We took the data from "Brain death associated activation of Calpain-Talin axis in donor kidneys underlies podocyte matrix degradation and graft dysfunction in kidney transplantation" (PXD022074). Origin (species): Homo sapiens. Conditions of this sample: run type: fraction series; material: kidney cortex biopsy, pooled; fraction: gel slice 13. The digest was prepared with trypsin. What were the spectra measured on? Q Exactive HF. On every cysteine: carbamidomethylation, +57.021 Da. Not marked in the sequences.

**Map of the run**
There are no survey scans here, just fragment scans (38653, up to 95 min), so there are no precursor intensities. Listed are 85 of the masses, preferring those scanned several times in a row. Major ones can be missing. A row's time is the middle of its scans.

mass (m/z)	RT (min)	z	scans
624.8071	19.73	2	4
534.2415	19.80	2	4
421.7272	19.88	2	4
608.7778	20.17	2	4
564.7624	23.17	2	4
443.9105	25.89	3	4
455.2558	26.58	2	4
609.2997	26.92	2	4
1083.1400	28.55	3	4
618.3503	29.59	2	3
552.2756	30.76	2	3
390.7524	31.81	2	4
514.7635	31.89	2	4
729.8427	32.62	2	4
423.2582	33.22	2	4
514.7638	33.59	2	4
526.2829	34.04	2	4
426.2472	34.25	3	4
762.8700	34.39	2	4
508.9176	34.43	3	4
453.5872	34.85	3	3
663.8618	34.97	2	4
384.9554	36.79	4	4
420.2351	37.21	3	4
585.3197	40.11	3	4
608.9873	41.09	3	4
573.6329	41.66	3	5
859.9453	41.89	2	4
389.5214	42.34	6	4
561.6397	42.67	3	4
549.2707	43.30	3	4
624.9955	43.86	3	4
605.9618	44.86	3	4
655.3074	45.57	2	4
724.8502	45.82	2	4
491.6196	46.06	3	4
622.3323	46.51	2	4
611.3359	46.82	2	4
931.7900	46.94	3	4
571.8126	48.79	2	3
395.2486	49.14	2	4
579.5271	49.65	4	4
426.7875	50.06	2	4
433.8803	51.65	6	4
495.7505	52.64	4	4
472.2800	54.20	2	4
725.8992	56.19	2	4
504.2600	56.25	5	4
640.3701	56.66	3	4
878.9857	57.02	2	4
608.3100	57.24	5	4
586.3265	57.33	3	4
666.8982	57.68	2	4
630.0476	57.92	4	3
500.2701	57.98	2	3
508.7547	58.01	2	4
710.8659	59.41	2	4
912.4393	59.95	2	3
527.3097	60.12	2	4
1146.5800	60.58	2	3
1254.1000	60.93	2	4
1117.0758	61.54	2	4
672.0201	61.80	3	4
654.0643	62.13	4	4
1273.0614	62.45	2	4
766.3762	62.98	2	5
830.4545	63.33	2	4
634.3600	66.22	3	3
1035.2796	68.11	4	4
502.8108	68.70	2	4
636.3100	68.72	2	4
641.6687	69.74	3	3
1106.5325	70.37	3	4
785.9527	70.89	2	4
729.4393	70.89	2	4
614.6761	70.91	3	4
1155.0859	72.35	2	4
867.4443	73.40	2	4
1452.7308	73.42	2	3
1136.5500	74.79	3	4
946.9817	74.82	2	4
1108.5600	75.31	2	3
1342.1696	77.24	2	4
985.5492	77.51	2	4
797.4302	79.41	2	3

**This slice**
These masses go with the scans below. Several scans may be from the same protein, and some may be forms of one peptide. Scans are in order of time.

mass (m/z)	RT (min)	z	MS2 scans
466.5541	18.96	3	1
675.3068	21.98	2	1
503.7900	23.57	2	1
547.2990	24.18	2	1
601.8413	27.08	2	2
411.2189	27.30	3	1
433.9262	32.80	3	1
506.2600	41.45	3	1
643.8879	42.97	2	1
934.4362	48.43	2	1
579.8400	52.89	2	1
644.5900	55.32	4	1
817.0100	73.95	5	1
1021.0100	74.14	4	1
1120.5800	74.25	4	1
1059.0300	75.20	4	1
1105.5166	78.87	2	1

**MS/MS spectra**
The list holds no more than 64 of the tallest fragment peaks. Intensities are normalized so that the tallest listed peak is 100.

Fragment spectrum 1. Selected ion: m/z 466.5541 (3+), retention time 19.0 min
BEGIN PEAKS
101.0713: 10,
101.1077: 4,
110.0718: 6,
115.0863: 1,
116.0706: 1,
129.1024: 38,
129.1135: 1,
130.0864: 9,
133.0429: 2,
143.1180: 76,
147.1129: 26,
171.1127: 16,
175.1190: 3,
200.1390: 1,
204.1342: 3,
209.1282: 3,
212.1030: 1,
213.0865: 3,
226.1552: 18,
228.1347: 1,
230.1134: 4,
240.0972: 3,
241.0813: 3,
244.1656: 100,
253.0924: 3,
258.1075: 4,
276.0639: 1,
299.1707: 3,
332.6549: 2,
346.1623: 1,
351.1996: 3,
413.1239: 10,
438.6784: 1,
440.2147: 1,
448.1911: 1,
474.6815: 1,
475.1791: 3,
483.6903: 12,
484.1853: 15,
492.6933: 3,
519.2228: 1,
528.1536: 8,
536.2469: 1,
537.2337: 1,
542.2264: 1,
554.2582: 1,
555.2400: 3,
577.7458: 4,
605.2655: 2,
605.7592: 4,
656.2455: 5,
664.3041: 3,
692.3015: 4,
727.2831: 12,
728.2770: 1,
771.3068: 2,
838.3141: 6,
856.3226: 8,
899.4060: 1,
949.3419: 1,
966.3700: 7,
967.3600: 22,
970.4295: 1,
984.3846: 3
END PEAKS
Peptide call: AVQEAKDHCDPK (confidence 0.99)
Protein: Alanine aminotransferase 2 (GPT2, Q8TD30)
Fragment matches: y1 +K 147.1129; y2 +P 244.1656; y4 +CD 519.2228; y6 +DH 771.3068; y7 +K 899.4060; y8 +A 970.4295; b2 +AV 171.1127; b3 +Q 299.1707; b8(2+) 440.2147; b10(2+) +CD 577.7458; y1-H2O 129.1024; y1-NH3 130.0864; y2-H2O 226.1552; y10-H2O(2+) 605.2655; y10-NH3(2+) 605.7592; a2 143.1180; internal AK 200.1390; internal DP 213.0865; internal VQ 228.1347; internal QE-CO 230.1134; internal QE-H2O 240.0972; internal DH 253.0924; internal QE 258.1075; internal CD 276.0639; internal DHC 413.1239; internal DHCD 528.1536; Imm-Q 101.0713; Imm-K 101.1077; Imm-H 110.0718; Imm-C(cam) 133.0429

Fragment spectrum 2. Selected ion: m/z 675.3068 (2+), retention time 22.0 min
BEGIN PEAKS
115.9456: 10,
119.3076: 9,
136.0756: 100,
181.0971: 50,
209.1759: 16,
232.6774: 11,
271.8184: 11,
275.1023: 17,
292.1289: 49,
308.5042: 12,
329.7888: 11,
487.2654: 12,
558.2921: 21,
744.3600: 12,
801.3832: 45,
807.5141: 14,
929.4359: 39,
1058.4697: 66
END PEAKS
Peptide call: YQEQGGEASPQR (confidence 0.99)
Protein: Drebrin-like protein (DBNL, Q9UJU6)
Fragment matches: y4 487.2654; y5 +A 558.2921; y7 +GE 744.3600; y8 +G 801.3832; y9 +Q 929.4359; y10 +E 1058.4697; b2 +YQ 292.1289; b2-NH3 275.1023; Imm-Y 136.0756

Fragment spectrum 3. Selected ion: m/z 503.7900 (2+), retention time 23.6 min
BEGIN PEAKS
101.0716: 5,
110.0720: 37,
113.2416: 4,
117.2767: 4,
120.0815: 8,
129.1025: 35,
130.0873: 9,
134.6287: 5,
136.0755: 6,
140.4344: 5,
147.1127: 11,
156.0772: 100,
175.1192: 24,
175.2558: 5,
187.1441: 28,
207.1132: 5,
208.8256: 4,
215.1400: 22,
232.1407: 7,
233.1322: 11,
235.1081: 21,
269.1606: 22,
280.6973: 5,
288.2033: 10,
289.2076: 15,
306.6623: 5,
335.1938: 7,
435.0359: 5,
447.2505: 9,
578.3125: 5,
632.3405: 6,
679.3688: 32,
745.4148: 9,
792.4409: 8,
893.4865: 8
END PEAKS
Peptide call: LTITKDTSK (confidence 0.90)
Protein: Immunoglobulin heavy variable 2-5 (IGHV2-5, P01817)
Fragment matches: y1 +K 147.1127; y3 +TS 335.1938; y5 +KD 578.3125; y6 +T 679.3688; y7 +I 792.4409; y8 +T 893.4865; y8(2+) 447.2505; b2 +LT 215.1400; y1-H2O 129.1025; y1-NH3 130.0873; a2 187.1441

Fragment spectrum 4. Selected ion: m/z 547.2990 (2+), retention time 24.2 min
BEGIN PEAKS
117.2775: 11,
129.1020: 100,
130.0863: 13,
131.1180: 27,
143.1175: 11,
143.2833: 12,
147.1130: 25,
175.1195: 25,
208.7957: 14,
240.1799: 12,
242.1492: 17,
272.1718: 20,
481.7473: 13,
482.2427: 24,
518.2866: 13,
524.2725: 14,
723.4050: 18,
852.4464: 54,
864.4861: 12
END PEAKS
Peptide call: IQEAKDVYK (confidence 0.99)
Protein: Nicotinamide phosphoribosyltransferase (NAMPT, P43490)
Fragment matches: y1 +K 147.1130; y4 +DVY 524.2725; y6 +AK 723.4050; y7 +E 852.4464; b2 +IQ 242.1492; y1-H2O 129.1020; y1-NH3 130.0863; y8-H2O(2+) 481.7473; y8-NH3(2+) 482.2427

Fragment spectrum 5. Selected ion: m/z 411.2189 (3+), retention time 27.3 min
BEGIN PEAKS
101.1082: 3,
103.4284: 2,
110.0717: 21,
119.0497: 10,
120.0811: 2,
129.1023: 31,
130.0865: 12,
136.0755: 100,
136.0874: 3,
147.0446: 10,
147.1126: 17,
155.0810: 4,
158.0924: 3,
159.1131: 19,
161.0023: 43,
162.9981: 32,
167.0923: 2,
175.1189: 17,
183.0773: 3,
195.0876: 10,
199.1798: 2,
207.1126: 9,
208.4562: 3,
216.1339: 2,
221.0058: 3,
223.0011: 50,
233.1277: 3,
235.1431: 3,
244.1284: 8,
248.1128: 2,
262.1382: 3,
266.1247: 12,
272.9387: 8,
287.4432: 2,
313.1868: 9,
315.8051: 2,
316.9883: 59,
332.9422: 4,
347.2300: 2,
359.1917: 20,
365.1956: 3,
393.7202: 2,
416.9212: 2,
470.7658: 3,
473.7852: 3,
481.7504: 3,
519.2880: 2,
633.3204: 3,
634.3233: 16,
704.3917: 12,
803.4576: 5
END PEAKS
Peptide call: unassigned

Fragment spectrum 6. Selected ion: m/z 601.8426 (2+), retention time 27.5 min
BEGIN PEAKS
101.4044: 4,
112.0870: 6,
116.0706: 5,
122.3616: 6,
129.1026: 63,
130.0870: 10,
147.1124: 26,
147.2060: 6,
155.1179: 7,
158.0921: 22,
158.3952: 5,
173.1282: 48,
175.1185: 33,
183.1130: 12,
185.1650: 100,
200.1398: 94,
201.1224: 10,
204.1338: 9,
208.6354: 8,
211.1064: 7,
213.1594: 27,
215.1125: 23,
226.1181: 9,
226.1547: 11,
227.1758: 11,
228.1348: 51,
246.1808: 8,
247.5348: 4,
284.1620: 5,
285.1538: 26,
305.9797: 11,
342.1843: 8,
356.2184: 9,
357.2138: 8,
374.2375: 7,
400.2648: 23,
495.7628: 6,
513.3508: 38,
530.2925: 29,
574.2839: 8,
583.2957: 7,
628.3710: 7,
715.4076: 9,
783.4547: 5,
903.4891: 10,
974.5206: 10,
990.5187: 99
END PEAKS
Peptide call: LVSSTSDLPKR (confidence 0.99)
Protein: Hydroxymethylglutaryl-CoA synthase, mitochondrial (HMGCS2, P54868)
Fragment matches: y1 +R 175.1185; y3 +PK 400.2648; y4 +L 513.3508; y5 +D 628.3710; y6 +S 715.4076; y8 +ST 903.4891; y9 +S 990.5187; y9(2+) 495.7628; b2 +LV 213.1594; y1-NH3 158.0921; a2 185.1650; Imm-R-NH3 112.0870

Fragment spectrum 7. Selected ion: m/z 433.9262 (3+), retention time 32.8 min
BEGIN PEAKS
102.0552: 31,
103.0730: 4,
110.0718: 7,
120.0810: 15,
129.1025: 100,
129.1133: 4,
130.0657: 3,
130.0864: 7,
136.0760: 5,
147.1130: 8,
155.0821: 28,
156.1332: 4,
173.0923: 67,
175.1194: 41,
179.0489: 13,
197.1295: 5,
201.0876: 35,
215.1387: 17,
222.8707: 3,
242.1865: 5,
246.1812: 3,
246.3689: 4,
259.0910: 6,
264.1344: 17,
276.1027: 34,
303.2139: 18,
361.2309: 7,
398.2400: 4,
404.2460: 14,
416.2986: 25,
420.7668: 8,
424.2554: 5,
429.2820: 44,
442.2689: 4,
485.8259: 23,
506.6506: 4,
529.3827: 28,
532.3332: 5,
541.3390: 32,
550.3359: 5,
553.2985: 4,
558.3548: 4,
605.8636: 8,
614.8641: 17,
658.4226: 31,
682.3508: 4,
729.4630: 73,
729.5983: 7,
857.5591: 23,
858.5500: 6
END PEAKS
Peptide call: AEELKAELLKR (confidence 0.99)
Protein: STAM-binding protein (STAMBP, O95630)
Fragment matches: y1 +R 175.1194; y2 +K 303.2139; y3 +L 416.2986; y4 +L 529.3827; y5 +E 658.4226; y6 +A 729.4630; y7 +K 857.5591; y7(2+) 429.2820; y8(2+) +L 485.8259; y10(2+) +EE 614.8641; b2 +AE 201.0876; y7-NH3(2+) 420.7668; y9-H2O(2+) 541.3390; y10-H2O(2+) 605.8636; b5-H2O 553.2985; a2 173.0923; internal LK 242.1865; internal EE 259.0910; internal ELKA 442.2689; Imm-E 102.0552; Imm-R 129.1133

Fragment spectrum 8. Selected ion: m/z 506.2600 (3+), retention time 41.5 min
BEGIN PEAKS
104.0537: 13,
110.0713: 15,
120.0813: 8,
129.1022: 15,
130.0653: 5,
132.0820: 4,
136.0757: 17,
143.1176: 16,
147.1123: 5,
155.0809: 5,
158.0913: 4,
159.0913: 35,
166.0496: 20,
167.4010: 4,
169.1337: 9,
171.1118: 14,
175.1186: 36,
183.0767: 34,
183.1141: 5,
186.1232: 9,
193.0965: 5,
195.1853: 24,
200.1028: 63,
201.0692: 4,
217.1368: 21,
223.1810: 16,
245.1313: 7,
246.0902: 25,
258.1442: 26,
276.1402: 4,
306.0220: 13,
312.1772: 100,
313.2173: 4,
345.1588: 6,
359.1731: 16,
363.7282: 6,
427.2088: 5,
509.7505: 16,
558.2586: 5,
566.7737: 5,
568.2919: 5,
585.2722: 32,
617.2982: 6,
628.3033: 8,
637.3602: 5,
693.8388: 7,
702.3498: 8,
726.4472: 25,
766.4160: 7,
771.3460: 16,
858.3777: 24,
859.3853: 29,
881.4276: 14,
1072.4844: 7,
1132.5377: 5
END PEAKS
Peptide call: IGITNHDEYSLVR (confidence 0.90)
Protein: Talin-1 (TLN1, Q9Y490)
Fragment matches: y1 +R 175.1186; y5 637.3602; y6 +E 766.4160; y7 +D 881.4276; y8(2+) +H 509.7505; y9 +N 1132.5377; y9(2+) 566.7737; y10(2+) +T 617.2982; y12(2+) +GI 702.3498; b2 +IG 171.1118; y1-NH3 158.0913; y9-NH3(2+) 558.2586; y12-NH3(2+) 693.8388; a2 143.1176; Imm-H 110.0713; Imm-Y 136.0757

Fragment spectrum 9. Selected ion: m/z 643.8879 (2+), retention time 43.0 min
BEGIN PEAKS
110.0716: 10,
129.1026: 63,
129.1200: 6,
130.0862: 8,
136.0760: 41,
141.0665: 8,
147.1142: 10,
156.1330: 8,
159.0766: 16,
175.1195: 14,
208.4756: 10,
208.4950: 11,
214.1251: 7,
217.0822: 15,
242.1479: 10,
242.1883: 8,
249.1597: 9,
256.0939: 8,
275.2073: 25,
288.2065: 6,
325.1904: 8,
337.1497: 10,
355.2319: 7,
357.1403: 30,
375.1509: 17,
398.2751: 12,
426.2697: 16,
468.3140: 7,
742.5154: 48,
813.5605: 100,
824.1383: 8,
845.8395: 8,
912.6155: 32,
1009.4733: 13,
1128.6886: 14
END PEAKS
Peptide call: GTDTVAGLALIKK (confidence 0.99)
Protein: Nicotinamide phosphoribosyltransferase (NAMPT, P43490)
Fragment matches: y1 +K 147.1142; y2 +K 275.2073; y7 742.5154; y8 +A 813.5605; y9 +V 912.6155; y11 +DT 1128.6886; b2 +GT 159.0766; b4 +DT 375.1509; y1-H2O 129.1026; y1-NH3 130.0862; b2-H2O 141.0665; b3-H2O 256.0939; b4-H2O 357.1403; internal TD 217.0822; internal AGL 242.1479; internal IK 242.1883; internal GLAL 355.2319

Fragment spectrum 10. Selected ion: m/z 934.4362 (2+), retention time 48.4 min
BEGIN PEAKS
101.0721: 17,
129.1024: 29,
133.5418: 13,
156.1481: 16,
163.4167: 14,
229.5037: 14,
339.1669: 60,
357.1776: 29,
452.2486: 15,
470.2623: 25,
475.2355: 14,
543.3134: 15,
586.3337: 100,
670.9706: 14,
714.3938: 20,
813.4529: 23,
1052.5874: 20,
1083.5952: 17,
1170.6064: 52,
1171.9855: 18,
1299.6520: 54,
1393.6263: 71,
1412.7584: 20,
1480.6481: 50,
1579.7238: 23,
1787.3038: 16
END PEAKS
Peptide call: KCVSPEEFTEIMNQR (confidence 0.60)
Protein: Hydroxymethylglutaryl-CoA synthase, mitochondrial (HMGCS2, P54868), if the peptide is right
Fragment matches: y11 1393.6263; y12 +S 1480.6481; y13 +V 1579.7238; b4 475.2355; Imm-Q 101.0721

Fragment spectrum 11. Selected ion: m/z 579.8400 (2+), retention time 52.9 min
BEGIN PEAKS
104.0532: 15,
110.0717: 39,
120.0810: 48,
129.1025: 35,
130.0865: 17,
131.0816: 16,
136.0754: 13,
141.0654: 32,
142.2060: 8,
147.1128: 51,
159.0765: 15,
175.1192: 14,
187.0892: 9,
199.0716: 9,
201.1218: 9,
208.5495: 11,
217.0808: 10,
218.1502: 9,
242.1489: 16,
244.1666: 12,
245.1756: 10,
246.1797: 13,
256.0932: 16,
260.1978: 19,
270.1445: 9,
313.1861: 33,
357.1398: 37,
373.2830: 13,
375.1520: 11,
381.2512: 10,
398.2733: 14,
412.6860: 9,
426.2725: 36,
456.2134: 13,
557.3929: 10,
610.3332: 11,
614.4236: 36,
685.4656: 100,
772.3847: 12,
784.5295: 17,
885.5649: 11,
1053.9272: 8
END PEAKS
Compared with scan 9, the neutral mass is about 128.10 Da lighter. Recurring here: that scan's b2, b4 and y1. Moved by the same mass: scan 9's y7 to 614.4236 (y6 here), y8 to 685.4656 (y7 here), y9 to 784.5295 (y8 here).
Peptide call: GTDTVAGLALIK (confidence 0.99)
Protein: Nicotinamide phosphoribosyltransferase (NAMPT, P43490)
Fragment matches: y1 +K 147.1128; y2 +I 260.1978; y3 +L 373.2830; y5 +LA 557.3929; y6 +G 614.4236; y7 +A 685.4656; y8 +V 784.5295; y9 +T 885.5649; b2 +GT 159.0765; b4 +DT 375.1520; y1-H2O 129.1025; y1-NH3 130.0865; b2-H2O 141.0654; b3-H2O 256.0932; b4-H2O 357.1398; b5-H2O 456.2134; a2 131.0816; internal TD-H2O 199.0716; internal TV 201.1218; internal TD 217.0808; internal AGL 242.1489; internal AGLA 313.1861

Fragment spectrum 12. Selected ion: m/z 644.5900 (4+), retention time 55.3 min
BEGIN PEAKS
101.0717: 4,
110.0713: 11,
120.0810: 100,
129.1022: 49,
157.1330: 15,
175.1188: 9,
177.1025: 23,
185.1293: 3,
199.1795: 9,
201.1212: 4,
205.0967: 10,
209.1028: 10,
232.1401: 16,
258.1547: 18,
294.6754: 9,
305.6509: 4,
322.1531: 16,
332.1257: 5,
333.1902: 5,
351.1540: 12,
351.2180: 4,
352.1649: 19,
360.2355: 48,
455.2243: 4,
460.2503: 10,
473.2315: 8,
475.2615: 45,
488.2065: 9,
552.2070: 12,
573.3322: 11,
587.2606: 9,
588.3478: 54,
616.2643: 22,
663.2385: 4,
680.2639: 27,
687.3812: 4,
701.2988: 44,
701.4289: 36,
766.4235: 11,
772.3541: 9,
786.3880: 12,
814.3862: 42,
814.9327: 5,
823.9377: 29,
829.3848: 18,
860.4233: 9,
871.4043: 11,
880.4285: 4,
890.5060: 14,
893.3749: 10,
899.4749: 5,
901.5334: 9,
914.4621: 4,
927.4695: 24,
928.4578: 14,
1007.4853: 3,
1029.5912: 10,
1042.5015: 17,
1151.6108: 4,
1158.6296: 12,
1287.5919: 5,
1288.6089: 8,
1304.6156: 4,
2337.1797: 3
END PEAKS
Peptide call: AAM(+15.99)EPIVISAKTMLESAGGLIQTAR selected as M+1 (confidence 0.35); AAMEPIVISAKTM(+15.99)LESAGGLIQTAR selected as M+1 (confidence 0.10)
Protein: Talin-1 (TLN1, Q9Y490), if the peptide is right
Fragment matches (top candidate): y1 +R 175.1188; y4 +QTA 475.2615; y5 +I 588.3478; y5(2+) 294.6754; y6 +L 701.4289; y6(2+) 351.2180; b19-H2O(2+) 928.4578; Imm-Q 101.0717

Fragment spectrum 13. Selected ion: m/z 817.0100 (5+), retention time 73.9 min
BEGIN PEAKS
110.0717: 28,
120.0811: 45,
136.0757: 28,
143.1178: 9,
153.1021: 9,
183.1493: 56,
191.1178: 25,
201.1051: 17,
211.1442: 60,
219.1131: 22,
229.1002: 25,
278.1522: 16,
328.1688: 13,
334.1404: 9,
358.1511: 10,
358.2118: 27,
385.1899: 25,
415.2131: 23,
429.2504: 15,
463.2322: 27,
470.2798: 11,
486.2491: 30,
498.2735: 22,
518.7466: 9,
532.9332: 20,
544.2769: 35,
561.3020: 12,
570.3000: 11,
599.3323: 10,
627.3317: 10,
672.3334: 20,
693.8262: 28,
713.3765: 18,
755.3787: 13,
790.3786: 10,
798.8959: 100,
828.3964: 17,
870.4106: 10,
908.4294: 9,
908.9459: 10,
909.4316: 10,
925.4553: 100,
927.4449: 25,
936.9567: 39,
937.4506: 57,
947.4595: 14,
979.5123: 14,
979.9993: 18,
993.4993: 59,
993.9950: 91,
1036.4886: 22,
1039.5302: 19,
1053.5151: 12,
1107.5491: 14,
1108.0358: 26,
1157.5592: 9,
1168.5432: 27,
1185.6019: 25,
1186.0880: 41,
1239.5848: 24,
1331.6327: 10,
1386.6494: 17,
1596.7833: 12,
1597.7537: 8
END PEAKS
Peptide call: AFITHGGANGIYEAIYHGIPM(+15.99)VGVPLFADQPDNIAHMK (confidence 0.99)
Protein: UDP-glucuronosyltransferase 2B4 (UGT2B4, P06133)
Fragment matches: y2 +MK 278.1522; y3 +H 415.2131; y4 +A 486.2491; y5 +I 599.3323; y6 +N 713.3765; y7 +D 828.3964; y8 +P 925.4553; y8(2+) 463.2322; y9 +Q 1053.5151; y10 +D 1168.5432; y11 +A 1239.5848; y12 +F 1386.6494; y12(2+) 693.8262; y14 +PL 1596.7833; y14(2+) 798.8959; y14(3+) 532.9332; b2 +AF 219.1131; b5 +ITH 570.3000; b6 +G 627.3317; b8 +GA 755.3787; b11 +NGI 1039.5302; b13 +YE 1331.6327; b18(2+) 936.9567; b19(2+) +I 993.4993; y9-NH3 1036.4886; y9-NH3(2+) 518.7466; y14-NH3(2+) 790.3786; b2-H2O 201.1051; b10-NH3 909.4316; a2 191.1178; internal IP-CO 183.1493; internal IP 211.1442; internal FAD 334.1404; internal YHG 358.1511; internal PLF 358.2118; internal PLFA 429.2504; internal PLFAD 544.2769; internal PLFADQ 672.3334; Imm-H 110.0717; Imm-F 120.0811; Imm-Y 136.0757; b18(2+) M+1 937.4506; b19(2+) M+1 993.9950

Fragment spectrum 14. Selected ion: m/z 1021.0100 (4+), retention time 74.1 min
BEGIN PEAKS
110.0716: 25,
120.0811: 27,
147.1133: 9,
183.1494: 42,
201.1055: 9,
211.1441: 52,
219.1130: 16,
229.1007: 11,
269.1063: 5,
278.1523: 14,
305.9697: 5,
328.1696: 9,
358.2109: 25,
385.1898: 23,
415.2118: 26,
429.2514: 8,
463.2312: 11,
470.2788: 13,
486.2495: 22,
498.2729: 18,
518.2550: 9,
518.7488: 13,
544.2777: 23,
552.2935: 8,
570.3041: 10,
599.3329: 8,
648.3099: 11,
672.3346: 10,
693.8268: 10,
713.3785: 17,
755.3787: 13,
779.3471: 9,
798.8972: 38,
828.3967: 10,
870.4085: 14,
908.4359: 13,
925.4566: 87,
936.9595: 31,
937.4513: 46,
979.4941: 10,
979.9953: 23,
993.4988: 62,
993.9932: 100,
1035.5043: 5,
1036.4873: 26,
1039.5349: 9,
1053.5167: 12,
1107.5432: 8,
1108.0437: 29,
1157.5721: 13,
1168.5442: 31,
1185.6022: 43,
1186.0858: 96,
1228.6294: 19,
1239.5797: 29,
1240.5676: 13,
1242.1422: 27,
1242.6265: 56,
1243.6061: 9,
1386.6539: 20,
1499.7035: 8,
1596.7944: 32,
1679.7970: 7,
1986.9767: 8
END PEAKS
Same neutral mass as scan 13, in a different charge state and at about the same time. The peaks in common include scan 13's y8(2+), y9, y10, y11, y12, y12(2+), y14 and y14(2+).
Peptide call: AFITHGGANGIYEAIYHGIPM(+15.99)VGVPLFADQPDNIAHMK (confidence 0.99)
Protein: UDP-glucuronosyltransferase 2B4 (UGT2B4, P06133)
Fragment matches: y1 +K 147.1133; y2 +M 278.1523; y3 +H 415.2118; y4 +A 486.2495; y5 +I 599.3329; y6 +N 713.3785; y7 +D 828.3967; y8 +P 925.4566; y8(2+) 463.2312; y9 +Q 1053.5167; y10 +D 1168.5442; y11 +A 1239.5797; y12 +F 1386.6539; y12(2+) 693.8268; y14 +PL 1596.7944; y14(2+) 798.8972; b2 +AF 219.1130; b5 +ITH 570.3041; b8 +GGA 755.3787; b11 +NGI 1039.5349; b17(2+) 908.4359; b18(2+) +G 936.9595; b19(2+) +I 993.4988; y9-H2O 1035.5043; y9-NH3 1036.4873; y9-H2O(2+) 518.2550; y9-NH3(2+) 518.7488; b2-H2O 201.1055; b5-H2O 552.2935; internal IP-CO 183.1494; internal IP 211.1441; internal HM 269.1063; internal PLF 358.2109; internal PLFA 429.2514; internal PLFAD 544.2777; internal PDNIAH 648.3099; internal PLFADQ 672.3346; Imm-H 110.0716; Imm-F 120.0811; b19(2+) M+1 993.9932

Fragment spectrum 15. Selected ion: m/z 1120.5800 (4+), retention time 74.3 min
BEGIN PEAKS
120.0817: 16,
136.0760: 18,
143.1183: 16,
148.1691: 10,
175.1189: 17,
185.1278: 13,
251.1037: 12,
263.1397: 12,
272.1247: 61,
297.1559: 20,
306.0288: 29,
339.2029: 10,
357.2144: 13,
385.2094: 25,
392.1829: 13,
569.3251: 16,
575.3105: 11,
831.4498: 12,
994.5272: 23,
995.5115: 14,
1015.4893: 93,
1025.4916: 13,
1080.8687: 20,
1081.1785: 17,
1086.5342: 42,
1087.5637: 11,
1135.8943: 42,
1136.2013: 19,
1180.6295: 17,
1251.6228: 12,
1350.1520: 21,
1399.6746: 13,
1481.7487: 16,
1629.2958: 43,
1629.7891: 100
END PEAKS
Peptide call: DVGILALEVYFPAQYVDQTDLEKYNNVEAGKYTVGLGQTR selected as M+2 (confidence 0.50); DVGILALEVYFPAQYVDQTDLEKYNNVEAGKYTVGLGQ(+0.98)TR selected as M+1 (confidence 0.05)
Protein: Hydroxymethylglutaryl-CoA synthase, mitochondrial (HMGCS2, P54868), if the peptide is right
Fragment matches (top candidate): y1 +R 175.1189; y8 831.4498; y9 +Y 994.5272; y24(2+) 1350.1520; y25(2+) +V 1399.6746; y29(2+) 1629.2958; y29(3+) 1086.5342; b3 +DVG 272.1247; b4 +I 385.2094; b6 +LA 569.3251; internal PAQ 297.1559; Imm-F 120.0817; Imm-Y 136.0760; y29(2+) M+1 1629.7891

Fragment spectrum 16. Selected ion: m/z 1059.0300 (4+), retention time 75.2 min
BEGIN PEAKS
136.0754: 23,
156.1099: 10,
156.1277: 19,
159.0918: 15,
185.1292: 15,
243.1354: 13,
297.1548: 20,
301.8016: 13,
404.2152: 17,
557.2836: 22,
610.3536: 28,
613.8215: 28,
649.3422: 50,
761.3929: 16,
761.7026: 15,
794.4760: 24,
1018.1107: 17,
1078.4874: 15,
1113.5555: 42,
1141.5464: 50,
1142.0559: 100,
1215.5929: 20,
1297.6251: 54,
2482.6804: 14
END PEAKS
Peptide call: TDTWPKDVGILALEVYFPAQYVDQTDLEKYNNVEAGK selected as M+3 (confidence 0.40); TDTWPKDVGILALEVYFPAQYVDQTDLEKYN(+0.98)NVEAGK selected as M+2 (confidence 0.10); TDTWPKDVGILALEVYFPAQYVDQTDLEKYNN(+0.98)VEAGK selected as M+2 (confidence 0.05)
Protein: Hydroxymethylglutaryl-CoA synthase, mitochondrial (HMGCS2, P54868), if the peptide is right
Fragment matches (top candidate): y4 404.2152; y20(2+) 1141.5464; b10 1113.5555; b10(2+) 557.2836; b11(2+) +L 613.8215; b12(2+) +A 649.3422; y5-H2O(2+) 243.1354; b14-H2O(2+) 761.3929; internal LA 185.1292; internal PAQ 297.1548; internal PKDVGI 610.3536; Imm-Y 136.0754; Imm-W 159.0918; y20(2+) M+1 1142.0559

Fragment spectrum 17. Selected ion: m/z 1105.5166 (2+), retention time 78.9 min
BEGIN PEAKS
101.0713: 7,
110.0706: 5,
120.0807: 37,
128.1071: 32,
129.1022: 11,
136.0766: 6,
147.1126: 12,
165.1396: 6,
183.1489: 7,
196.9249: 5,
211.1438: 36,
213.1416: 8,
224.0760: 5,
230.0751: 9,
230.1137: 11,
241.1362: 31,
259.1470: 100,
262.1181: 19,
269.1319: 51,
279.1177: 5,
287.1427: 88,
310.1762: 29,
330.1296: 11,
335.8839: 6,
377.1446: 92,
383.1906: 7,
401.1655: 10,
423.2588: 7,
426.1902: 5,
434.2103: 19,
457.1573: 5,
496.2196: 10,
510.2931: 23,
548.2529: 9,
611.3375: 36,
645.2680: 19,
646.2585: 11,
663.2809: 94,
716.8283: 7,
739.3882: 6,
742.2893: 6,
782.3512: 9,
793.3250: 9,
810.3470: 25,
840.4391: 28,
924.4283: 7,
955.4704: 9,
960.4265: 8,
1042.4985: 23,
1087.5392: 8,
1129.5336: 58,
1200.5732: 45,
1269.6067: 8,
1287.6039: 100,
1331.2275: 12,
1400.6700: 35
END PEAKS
Peptide call: (+42.01)-LMFNDFLSASSDTQTSLYK (confidence 0.80)
Protein: Hydroxymethylglutaryl-CoA synthase, mitochondrial (HMGCS2, P54868), if the peptide is right
Fragment matches: y1 +K 147.1126; y2 +Y 310.1762; y3 +L 423.2588; y4 +S 510.2931; y5 +T 611.3375; y7 +TQ 840.4391; y8 +D 955.4704; y9 +S 1042.4985; y10 +S 1129.5336; y11 +A 1200.5732; y12 +S 1287.6039; b2 +(+42.01)-LM 287.1427; b3 +F 434.2103; b4 +N 548.2529; b5 +D 663.2809; b6 +F 810.3470; y1-H2O 129.1022; b2-H2O 269.1319; b5-H2O 645.2680; b5-NH3 646.2585; b6-NH3 793.3250; a1 128.1071; a2 259.1470; a6 782.3512; internal ND 230.0751; internal TQ 230.1137; internal FN 262.1181; internal MF 279.1177; internal FND 377.1446; Imm-Q 101.0713; Imm-F 120.0807; Imm-Y 136.0766

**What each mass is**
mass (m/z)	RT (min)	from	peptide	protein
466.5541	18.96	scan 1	AVQEAKDHCDPK	GPT2
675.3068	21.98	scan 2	YQEQGGEASPQR	DBNL
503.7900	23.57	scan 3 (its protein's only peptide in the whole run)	LTITKDTSK	IGHV2-5 (rests on one peptide)
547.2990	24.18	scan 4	IQEAKDVYK	NAMPT
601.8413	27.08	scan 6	LVSSTSDLPKR	HMGCS2
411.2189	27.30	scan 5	unknown	-
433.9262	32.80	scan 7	AEELKAELLKR	STAMBP
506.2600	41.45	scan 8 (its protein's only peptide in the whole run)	IGITNHDEYSLVR	TLN1 (rests on one peptide)
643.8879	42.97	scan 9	GTDTVAGLALIKK	NAMPT
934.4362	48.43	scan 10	KCVSPEEFTEIMNQR (uncertain)	HMGCS2, if the peptide is right
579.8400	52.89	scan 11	GTDTVAGLALIK	NAMPT
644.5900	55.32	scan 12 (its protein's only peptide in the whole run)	AAM(+15.99)EPIVISAKTMLESAGGLIQTAR selected as M+1 (only a guess)	TLN1, if the peptide is right (rests on one peptide)
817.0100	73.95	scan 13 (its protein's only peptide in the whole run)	AFITHGGANGIYEAIYHGIPM(+15.99)VGVPLFADQPDNIAHMK	UGT2B4 (rests on one peptide)
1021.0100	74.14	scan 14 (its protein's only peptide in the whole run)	AFITHGGANGIYEAIYHGIPM(+15.99)VGVPLFADQPDNIAHMK	UGT2B4 (rests on one peptide)
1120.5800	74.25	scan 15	DVGILALEVYFPAQYVDQTDLEKYNNVEAGKYTVGLGQTR selected as M+2 (uncertain)	HMGCS2, if the peptide is right
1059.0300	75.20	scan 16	TDTWPKDVGILALEVYFPAQYVDQTDLEKYNNVEAGK selected as M+3 (only a guess)	HMGCS2, if the peptide is right
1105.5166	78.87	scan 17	(+42.01)-LMFNDFLSASSDTQTSLYK (uncertain)	HMGCS2, if the peptide is right

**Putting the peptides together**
- Scans 4, 9 and 11: 3 peptides of Nicotinamide phosphoribosyltransferase (NAMPT, P43490). These scans cover residues 80-88 and 217-229 of its 491 residues.